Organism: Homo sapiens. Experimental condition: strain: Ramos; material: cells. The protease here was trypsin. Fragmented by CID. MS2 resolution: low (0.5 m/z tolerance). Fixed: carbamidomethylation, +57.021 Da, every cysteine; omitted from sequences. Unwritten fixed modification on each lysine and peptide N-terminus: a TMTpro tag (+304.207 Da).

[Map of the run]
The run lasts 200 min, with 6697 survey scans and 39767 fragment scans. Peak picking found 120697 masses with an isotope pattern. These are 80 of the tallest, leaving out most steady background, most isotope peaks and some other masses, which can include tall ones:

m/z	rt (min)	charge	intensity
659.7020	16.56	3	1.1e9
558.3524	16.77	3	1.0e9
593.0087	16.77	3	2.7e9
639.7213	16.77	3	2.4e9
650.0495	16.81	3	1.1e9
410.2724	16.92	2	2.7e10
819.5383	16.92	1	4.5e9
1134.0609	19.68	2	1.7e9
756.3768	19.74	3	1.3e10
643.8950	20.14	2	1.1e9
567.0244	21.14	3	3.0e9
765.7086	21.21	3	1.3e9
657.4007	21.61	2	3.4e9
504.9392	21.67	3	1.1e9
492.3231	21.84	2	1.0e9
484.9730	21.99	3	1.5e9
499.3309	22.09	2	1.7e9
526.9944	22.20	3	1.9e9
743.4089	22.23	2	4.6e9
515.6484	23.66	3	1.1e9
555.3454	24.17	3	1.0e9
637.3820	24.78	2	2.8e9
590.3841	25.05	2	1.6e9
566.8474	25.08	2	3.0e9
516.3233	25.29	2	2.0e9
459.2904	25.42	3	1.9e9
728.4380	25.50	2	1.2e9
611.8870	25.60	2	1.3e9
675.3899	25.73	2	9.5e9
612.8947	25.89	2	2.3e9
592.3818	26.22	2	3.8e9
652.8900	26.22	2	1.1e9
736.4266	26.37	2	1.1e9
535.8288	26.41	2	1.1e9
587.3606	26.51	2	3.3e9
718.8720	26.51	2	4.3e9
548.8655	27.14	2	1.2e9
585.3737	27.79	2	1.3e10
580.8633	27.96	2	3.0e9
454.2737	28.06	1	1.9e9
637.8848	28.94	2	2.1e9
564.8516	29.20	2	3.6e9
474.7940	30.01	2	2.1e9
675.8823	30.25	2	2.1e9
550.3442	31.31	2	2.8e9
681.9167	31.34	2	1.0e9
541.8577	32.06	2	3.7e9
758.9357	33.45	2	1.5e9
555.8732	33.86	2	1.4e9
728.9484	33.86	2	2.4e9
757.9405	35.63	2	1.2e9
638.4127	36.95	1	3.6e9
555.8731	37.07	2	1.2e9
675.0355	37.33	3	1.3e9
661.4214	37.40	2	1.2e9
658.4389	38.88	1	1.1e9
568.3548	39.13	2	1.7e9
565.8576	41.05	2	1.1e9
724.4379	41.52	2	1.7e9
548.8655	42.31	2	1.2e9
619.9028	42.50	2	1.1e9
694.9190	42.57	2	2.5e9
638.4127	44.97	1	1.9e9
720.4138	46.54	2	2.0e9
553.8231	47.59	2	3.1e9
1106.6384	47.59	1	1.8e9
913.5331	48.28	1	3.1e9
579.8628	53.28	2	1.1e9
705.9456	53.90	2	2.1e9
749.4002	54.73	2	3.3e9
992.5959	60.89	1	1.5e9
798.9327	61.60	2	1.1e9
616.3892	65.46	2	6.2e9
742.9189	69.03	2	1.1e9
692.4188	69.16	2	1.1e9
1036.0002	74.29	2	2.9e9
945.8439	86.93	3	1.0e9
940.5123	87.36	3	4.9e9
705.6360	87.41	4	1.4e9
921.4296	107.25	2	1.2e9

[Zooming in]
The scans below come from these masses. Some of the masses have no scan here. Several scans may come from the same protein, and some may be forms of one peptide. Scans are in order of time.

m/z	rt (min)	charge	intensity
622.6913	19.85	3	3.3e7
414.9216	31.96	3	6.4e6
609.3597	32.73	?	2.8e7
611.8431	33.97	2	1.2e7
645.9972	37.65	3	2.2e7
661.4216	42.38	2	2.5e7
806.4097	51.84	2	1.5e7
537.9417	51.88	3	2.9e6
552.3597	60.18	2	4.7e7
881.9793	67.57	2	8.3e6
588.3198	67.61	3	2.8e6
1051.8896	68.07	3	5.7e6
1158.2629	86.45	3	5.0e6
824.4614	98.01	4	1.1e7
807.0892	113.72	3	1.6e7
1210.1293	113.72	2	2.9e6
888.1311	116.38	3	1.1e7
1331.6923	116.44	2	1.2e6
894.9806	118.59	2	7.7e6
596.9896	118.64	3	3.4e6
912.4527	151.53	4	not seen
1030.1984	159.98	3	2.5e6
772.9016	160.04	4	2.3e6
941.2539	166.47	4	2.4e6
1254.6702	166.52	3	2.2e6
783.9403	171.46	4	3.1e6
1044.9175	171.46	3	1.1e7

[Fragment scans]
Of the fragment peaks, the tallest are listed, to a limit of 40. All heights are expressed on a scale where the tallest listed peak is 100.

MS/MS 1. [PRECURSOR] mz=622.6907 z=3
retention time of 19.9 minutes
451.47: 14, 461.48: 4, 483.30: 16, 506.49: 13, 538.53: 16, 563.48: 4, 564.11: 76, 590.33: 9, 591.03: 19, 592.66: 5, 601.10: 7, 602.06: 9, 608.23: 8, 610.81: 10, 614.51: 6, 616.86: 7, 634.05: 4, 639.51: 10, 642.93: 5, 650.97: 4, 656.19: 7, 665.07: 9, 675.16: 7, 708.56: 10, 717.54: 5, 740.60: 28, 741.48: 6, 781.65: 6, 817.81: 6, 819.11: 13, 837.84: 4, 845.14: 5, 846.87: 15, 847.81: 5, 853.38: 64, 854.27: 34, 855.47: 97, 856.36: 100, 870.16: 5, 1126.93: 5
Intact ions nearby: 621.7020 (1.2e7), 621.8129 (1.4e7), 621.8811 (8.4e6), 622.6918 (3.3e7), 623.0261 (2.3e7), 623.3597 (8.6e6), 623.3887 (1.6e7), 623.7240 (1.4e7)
Peptide call: RGPPGLEDTTSK (99%)
Annotated peaks:
451.47 y1
461.48 b1
506.49 b7^2
538.53 y2
564.11 b8^2
614.51 b9^2
639.51 y3
665.07 b10^2
675.16 y10^2
708.56 b11^2
740.60 y4
741.48 y4+i
855.47 y5

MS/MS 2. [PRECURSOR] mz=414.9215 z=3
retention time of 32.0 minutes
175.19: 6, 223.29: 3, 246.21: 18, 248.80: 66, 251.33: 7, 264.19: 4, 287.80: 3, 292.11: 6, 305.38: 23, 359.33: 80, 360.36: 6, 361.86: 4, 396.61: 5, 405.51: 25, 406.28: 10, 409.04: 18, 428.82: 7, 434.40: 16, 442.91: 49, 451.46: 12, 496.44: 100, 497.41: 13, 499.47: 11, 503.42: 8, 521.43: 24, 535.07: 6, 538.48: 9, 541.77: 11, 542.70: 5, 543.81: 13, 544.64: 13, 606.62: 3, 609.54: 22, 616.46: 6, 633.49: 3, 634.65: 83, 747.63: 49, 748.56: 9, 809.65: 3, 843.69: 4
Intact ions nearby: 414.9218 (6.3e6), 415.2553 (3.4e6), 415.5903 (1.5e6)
Peptide call: ESLLHLAR (99%)
Annotated peaks:
175.19 y1
246.21 y2
248.80 y4^2
305.38 y5^2
359.33 y3
360.36 y3+i
361.86 y6^2
405.51 y7^2
409.04 p-H2O^3
434.40 b1
442.91 b5^2
496.44 y4
497.41 y4+i
499.47 b6^2
503.42 b2-H2O
521.43 b2
535.07 b7^2
606.62 a3
609.54 y5
616.46 b3-H2O
634.65 b3
747.63 b4
748.56 b4+i
809.65 y7

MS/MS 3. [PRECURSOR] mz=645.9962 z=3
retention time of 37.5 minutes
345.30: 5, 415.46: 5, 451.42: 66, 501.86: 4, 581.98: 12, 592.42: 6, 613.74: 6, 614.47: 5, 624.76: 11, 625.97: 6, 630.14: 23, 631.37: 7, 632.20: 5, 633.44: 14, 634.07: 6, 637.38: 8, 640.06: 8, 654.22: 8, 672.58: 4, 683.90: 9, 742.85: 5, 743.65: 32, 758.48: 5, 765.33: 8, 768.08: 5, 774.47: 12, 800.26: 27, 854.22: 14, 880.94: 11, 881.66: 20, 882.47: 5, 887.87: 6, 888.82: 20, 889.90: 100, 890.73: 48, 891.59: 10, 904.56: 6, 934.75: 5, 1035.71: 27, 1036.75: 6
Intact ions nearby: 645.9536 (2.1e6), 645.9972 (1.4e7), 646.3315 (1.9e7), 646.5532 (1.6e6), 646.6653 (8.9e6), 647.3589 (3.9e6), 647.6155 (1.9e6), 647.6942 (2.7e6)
Peptide call: MPRPDTCPPELYR (98%)
Annotated peaks:
345.30 b3^2
451.42 y3
501.86 b6^2
581.98 b7^2
624.76 y10^2
640.06 p-H2O^3
672.58 b3-NH3
743.65 b10^2
774.47 y6
800.26 b11^2
881.66 b12^2
934.75 y7
1035.71 y8
1036.75 y8+i

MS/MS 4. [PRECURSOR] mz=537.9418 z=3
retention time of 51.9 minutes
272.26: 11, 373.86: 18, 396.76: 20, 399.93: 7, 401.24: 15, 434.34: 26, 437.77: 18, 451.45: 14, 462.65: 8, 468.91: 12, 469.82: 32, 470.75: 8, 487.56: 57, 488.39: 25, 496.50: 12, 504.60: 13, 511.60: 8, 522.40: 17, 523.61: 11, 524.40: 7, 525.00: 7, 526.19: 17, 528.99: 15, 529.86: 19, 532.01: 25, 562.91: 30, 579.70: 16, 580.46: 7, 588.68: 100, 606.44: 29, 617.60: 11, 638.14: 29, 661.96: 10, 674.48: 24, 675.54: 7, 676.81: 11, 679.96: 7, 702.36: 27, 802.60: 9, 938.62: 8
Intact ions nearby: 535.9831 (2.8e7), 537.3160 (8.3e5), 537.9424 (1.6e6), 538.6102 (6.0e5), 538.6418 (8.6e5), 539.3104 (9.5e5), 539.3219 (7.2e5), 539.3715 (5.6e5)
Peptide call: AEFSAGAWSEPR (90%)
Annotated peaks:
272.26 y2
401.24 y3
434.34 b6^2
469.82 b7^2
562.91 b8^2
606.44 b9^2
661.96 b10-H2O^2
674.48 y5
675.54 y5+i
802.60 y7
938.62 b7

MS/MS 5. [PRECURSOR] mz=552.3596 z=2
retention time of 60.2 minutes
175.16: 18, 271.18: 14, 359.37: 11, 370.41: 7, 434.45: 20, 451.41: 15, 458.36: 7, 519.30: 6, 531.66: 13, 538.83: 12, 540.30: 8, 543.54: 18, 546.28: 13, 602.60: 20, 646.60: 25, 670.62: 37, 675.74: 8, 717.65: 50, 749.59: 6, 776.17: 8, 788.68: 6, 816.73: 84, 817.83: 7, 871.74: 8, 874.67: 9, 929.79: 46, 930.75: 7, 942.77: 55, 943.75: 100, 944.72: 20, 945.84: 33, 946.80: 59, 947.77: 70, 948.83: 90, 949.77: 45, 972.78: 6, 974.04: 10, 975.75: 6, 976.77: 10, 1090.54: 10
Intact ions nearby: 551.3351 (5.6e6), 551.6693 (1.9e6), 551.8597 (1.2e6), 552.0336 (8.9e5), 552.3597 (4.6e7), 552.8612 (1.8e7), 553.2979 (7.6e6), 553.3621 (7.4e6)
Peptide call: ELVAVLR (80%) / IIADVIR (10%)
More than one peptide fits the precursor and some of the fragments.
Annotated peaks under the best match:
175.16 y1
370.41 y3-NH3
434.45 b1
458.36 y4
543.54 p-H2O^2
646.60 b3
670.62 y6
717.65 b4
788.68 a5
816.73 b5
817.83 b5+i
929.79 b6
930.75 b6+i

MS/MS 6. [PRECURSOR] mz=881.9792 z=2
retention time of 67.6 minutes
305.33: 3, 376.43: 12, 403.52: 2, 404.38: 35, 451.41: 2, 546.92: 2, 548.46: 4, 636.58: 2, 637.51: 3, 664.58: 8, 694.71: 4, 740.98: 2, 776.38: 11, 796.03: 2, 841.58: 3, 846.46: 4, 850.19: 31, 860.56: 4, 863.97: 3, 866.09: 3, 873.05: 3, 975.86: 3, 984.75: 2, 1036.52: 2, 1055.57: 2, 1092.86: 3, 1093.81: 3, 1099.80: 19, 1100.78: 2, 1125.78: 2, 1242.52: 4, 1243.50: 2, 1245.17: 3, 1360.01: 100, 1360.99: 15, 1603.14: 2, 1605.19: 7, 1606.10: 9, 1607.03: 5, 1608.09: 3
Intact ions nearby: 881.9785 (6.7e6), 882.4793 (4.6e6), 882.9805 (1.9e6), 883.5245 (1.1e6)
Peptide call: VPYPGMSNPEVIR (90%)
Annotated peaks:
376.43 a1
404.38 b1
636.58 a3
664.58 b3
873.05 p-H2O^2
984.75 y9-H2O
1036.52 b7
1099.80 y10
1100.78 y10+i
1360.01 y12
1360.99 y12+i

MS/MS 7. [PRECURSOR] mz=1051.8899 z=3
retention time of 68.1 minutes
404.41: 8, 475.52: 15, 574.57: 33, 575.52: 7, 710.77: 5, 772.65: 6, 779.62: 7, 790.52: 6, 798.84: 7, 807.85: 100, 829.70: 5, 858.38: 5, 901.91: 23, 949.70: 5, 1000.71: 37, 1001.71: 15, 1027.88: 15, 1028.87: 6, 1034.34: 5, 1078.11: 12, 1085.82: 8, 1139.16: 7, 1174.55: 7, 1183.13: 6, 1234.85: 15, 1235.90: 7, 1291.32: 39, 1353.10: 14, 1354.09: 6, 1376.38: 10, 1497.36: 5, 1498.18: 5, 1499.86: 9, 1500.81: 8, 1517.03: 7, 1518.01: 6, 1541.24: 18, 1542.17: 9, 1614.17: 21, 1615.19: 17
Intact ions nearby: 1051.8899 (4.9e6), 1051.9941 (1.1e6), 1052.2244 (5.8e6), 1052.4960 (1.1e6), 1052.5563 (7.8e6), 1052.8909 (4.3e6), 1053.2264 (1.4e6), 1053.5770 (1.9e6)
Peptide call: VAVPTGPTPLDSTPPGGAPHPLTGQEEAR (99%)
Annotated peaks:
404.41 b1
475.52 b2
574.57 b3
575.52 b3+i
710.77 y14^2
790.52 y7
798.84 y16-H2O^2
807.85 y16^2
829.70 b6
858.38 y17^2
901.91 y18^2
1000.71 y9
1001.71 y9+i
1027.88 b8
1028.87 b8+i
1234.85 y11
1235.90 y11+i
1353.10 b11
1354.09 b11+i
1499.86 y15-NH3
1500.81 y15-NH3+i
1517.03 y15
1518.01 y15+i
1541.24 b13
1542.17 b13+i
1614.17 y16
1615.19 y16+i

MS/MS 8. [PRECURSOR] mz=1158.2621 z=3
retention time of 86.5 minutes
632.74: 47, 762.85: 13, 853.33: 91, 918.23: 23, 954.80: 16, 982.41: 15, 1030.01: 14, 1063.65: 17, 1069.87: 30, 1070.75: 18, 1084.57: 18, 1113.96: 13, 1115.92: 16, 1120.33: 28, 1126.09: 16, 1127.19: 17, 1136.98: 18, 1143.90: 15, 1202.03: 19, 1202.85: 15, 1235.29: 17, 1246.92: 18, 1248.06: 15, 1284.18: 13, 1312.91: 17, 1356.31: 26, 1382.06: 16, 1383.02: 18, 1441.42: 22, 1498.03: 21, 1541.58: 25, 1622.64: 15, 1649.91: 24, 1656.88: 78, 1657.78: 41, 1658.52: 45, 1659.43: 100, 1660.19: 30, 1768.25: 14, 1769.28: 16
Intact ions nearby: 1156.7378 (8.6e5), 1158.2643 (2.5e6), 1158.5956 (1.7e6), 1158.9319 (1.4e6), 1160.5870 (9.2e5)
Peptide call: unassigned

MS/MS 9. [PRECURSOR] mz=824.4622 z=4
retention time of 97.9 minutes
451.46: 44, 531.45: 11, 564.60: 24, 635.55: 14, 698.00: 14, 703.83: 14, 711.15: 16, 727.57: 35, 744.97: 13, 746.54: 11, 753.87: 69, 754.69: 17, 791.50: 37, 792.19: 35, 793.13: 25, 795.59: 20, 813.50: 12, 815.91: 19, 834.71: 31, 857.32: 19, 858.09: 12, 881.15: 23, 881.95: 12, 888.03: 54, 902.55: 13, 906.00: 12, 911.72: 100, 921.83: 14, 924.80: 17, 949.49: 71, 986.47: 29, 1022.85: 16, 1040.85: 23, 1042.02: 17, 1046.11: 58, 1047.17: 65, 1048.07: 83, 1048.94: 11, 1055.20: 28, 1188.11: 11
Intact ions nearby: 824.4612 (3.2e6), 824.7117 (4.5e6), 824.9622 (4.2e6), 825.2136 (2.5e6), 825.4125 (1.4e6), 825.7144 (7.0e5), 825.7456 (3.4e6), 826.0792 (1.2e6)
Peptide call: IISQLQEAHEEKNELECALK (99%)
Annotated peaks:
451.46 y1
531.45 b2
564.60 y2
635.55 y3
703.83 y12^3
746.54 b4
753.87 b14^3
791.50 b15^3
792.19 b11^2
795.59 y4
857.32 y9^2
921.83 y10^2
924.80 y5
986.47 y11^2

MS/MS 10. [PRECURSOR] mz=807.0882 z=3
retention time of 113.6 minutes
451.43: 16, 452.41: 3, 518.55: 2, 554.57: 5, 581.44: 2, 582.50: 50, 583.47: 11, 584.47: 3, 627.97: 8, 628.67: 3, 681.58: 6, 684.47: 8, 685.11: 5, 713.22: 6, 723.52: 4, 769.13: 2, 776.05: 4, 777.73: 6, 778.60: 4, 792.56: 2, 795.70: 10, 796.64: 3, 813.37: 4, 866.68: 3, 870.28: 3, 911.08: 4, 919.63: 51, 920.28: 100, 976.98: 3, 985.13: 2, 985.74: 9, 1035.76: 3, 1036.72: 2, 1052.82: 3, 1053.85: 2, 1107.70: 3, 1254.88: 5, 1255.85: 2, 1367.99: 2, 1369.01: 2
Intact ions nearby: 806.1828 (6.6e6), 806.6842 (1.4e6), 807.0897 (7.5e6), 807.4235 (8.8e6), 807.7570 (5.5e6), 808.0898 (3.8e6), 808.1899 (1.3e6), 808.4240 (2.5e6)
Peptide call: EGTMSPEAFLGEANVMK (99%)
Annotated peaks:
451.43 y1
452.41 y1+i
554.57 b8^2
582.50 y2
627.97 b9^2
681.58 y3
684.47 b10^2
713.22 b11^2
723.52 b4
792.56 b5-H2O
795.70 y4
866.68 y5
870.28 b14^2
919.63 b15^2
1035.76 y7-NH3
1052.82 y7
1053.85 y7+i
1107.70 b8
1254.88 b9
1255.85 b9+i

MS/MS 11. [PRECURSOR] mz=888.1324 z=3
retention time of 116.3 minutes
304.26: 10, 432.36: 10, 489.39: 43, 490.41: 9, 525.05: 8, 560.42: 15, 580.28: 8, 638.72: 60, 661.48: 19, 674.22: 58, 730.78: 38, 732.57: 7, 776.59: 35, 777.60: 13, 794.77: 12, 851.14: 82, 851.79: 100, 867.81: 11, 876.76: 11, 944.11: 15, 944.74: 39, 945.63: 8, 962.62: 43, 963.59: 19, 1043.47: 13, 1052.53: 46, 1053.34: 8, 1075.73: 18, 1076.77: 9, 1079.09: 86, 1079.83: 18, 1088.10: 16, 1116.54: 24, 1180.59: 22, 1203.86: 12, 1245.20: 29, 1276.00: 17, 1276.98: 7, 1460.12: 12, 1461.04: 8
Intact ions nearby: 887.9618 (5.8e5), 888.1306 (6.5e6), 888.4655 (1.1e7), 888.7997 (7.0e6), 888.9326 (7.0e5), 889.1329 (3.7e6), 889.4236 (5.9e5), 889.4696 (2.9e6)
Peptide call: TLNVDNSQVALQLWDTAGQER (99%)
Annotated peaks:
304.26 y2
432.36 y3
489.39 y4
490.41 y4+i
525.05 b7^2
560.42 y5
638.72 b9^2
661.48 y6
674.22 b10^2
730.78 b11^2
732.57 b4
776.59 y7
777.60 y7+i
794.77 b12^2
851.14 b13^2
851.79 y15^2
944.11 b14^2
962.62 y8
963.59 y8+i
1043.47 b16-H2O^2
1052.53 b16^2
1075.73 y9
1076.77 y9+i
1116.54 b18^2
1180.59 b19^2
1203.86 y10
1276.00 b9
1276.98 b9+i
1460.12 b11
1461.04 b11+i

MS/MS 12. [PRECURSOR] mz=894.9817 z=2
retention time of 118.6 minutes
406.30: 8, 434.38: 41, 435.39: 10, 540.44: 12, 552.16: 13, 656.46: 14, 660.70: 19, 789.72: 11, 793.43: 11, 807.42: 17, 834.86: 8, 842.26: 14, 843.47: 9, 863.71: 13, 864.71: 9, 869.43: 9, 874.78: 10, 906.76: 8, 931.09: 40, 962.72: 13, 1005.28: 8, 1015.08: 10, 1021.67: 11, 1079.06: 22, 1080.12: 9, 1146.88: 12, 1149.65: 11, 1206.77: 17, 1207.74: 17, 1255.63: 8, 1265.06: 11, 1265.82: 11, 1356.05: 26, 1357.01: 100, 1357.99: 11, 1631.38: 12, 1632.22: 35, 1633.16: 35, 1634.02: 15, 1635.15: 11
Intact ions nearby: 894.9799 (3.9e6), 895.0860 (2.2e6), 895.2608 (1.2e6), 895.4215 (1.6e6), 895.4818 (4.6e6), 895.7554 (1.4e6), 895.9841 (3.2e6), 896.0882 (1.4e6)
Peptide call: EPIYIVTEYMAR (90%)
Annotated peaks:
406.30 a1
434.38 b1
435.39 b1+i
540.44 y4
789.72 b4-H2O
807.42 b4
869.43 y7
1356.05 y11

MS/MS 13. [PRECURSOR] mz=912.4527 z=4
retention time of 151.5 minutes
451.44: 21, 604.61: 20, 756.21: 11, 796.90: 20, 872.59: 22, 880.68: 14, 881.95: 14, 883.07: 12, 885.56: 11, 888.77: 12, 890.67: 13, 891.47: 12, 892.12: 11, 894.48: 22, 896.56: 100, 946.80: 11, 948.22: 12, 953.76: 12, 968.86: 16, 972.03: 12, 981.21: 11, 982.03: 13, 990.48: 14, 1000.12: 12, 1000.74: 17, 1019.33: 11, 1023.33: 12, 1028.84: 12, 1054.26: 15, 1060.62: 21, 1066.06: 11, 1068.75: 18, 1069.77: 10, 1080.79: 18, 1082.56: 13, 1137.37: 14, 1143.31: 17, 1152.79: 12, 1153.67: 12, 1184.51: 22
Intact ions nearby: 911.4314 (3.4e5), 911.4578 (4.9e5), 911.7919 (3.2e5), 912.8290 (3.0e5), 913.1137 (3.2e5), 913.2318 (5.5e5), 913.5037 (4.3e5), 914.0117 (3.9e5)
Peptide call: no confident match

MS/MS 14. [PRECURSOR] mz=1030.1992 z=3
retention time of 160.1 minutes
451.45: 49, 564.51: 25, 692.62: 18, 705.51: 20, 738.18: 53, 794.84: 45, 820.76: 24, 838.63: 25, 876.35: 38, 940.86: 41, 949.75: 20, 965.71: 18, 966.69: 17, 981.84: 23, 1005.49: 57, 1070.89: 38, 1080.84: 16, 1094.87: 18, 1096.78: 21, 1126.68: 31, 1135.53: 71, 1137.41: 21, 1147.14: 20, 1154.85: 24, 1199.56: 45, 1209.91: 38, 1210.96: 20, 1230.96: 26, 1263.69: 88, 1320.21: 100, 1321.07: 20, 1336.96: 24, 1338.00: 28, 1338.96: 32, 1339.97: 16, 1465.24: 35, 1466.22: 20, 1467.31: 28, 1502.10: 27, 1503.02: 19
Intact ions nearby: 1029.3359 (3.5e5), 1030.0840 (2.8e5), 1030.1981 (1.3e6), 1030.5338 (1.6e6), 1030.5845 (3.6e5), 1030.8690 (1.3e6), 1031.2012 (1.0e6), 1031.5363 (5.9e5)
Peptide call: IAAYDEEIQHLYEEMEQQIK (99%)
Annotated peaks:
451.45 y1
564.51 y2
692.62 y3
738.18 b10^2
794.84 b11^2
820.76 y4
838.63 b5
876.35 b12^2
940.86 y12^2 or b13^2
949.75 y5
1005.49 b14^2
1070.89 b15^2
1080.84 y6
1096.78 b7
1135.53 b16^2
1199.56 b17^2
1209.91 y7 or b8
1338.00 b9
1338.96 y8
1339.97 y8+i
1502.10 y9
1503.02 y9+i

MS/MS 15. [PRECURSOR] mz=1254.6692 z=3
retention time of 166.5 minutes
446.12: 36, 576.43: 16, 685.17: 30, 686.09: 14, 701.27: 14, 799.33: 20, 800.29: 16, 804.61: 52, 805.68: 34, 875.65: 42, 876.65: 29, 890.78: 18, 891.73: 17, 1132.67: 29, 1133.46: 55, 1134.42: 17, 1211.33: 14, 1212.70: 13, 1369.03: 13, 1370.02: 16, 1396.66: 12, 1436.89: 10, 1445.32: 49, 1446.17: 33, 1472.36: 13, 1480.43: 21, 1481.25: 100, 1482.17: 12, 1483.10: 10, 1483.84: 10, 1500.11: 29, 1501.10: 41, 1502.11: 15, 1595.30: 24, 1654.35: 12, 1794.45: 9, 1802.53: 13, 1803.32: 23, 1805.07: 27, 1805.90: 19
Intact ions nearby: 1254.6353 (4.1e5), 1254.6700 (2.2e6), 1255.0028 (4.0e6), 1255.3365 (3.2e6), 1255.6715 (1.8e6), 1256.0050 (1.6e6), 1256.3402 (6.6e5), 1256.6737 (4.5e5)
Peptide call: GVDLDAPGSINGVPLLEVDLDSFEDKPWR (90%)
Annotated peaks:
446.12 y4^2
576.43 b3
685.17 y8^2 or y14^3
701.27 b12^2
799.33 b14^2 or y10^2
804.61 b5
805.68 b5+i
875.65 b6
876.65 b6+i
890.78 y4
1369.03 y8
1436.89 b25^2
1483.84 y9
1500.11 b13
1794.45 b28^2
1805.07 b16-H2O
1805.90 b16-H2O+i

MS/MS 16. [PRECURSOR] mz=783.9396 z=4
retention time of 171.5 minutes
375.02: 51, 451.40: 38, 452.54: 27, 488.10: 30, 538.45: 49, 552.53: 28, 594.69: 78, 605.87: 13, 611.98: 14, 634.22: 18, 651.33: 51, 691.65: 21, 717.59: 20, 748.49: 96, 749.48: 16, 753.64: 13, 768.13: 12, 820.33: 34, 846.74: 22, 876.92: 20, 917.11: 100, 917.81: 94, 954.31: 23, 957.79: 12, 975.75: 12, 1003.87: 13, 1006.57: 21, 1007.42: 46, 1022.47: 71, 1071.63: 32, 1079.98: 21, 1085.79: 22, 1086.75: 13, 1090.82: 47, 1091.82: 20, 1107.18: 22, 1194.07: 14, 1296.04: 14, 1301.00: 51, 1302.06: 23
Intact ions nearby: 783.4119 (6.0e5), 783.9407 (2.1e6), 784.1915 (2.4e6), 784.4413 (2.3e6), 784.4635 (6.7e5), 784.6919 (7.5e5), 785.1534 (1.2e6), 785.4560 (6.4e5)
Peptide call: IISVEEDPLPQLLDGGFEQPLSK (99%)
Annotated peaks:
375.02 y4^2
451.40 y1
538.45 y2
634.22 y9^2
651.33 y3
691.65 y10^2
717.59 b4
748.49 y4
749.48 y4+i
820.33 b12^2
846.74 b5
876.92 b13^2 or y5
917.11 y14^2
957.79 b6-H2O
975.75 b6
1022.47 y16^2
1079.98 y17^2
1090.82 b7
1091.82 b7+i
1301.00 b9

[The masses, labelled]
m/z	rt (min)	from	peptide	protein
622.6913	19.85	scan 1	RGPPGLEDTTSK	USP19
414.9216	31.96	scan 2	ESLLHLAR	CRACR2A
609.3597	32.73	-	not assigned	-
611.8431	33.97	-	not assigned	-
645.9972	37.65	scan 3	MPRPDTCPPELYR	BLK
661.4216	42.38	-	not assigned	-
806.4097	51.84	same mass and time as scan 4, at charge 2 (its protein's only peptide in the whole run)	AEFSAGAWSEPR	ARL6IP6 (rests on one peptide)
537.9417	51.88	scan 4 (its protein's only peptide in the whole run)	AEFSAGAWSEPR	ARL6IP6 (rests on one peptide)
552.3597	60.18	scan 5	ELVAVLR (uncertain)	PMF1, if the peptide is right
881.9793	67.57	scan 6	VPYPGMSNPEVIR	BLK
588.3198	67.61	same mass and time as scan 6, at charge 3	VPYPGMSNPEVIR	BLK
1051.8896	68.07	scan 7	VAVPTGPTPLDSTPPGGAPHPLTGQEEAR	USP19
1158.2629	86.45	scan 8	not assigned	-
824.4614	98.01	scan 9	IISQLQEAHEEKNELECALK	CRACR2A
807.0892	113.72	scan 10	EGTMSPEAFLGEANVMK	BLK
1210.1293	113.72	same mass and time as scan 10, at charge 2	EGTMSPEAFLGEANVMK	BLK
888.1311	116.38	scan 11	TLNVDNSQVALQLWDTAGQER	CRACR2A
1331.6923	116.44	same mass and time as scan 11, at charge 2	TLNVDNSQVALQLWDTAGQER	CRACR2A
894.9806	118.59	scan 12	EPIYIVTEYMAR	BLK
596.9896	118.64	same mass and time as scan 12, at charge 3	EPIYIVTEYMAR	BLK
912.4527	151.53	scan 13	not assigned	-
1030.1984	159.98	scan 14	IAAYDEEIQHLYEEMEQQIK	CRACR2A
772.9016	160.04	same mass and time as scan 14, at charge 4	IAAYDEEIQHLYEEMEQQIK	CRACR2A
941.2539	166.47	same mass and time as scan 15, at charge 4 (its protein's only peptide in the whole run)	GVDLDAPGSINGVPLLEVDLDSFEDKPWR	FIP1L1 (rests on one peptide)
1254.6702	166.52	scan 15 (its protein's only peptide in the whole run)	GVDLDAPGSINGVPLLEVDLDSFEDKPWR	FIP1L1 (rests on one peptide)
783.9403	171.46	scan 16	IISVEEDPLPQLLDGGFEQPLSK	CRACR2A
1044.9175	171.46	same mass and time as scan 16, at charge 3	IISVEEDPLPQLLDGGFEQPLSK	CRACR2A

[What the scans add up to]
- Scans 1 and 7: 2 peptides of Ubiquitin carboxyl-terminal hydrolase 19 (USP19, O94966). These scans cover residues 12-23 and 395-423 of its 1318 residues.
- Scans 2, 9, 11, 14 and 16: 5 peptides of EF-hand calcium-binding domain-containing protein 4B (CRACR2A, Q9BSW2). These scans cover residues 204-223, 226-245, 471-493, 586-606 and 697-704 of its 731 residues.
- Scans 3, 6, 10 and 12: 4 peptides of Tyrosine-protein kinase Blk (BLK, P51451). These scans cover residues 273-289, 306-317, 434-446 and 454-466 of its 505 residues.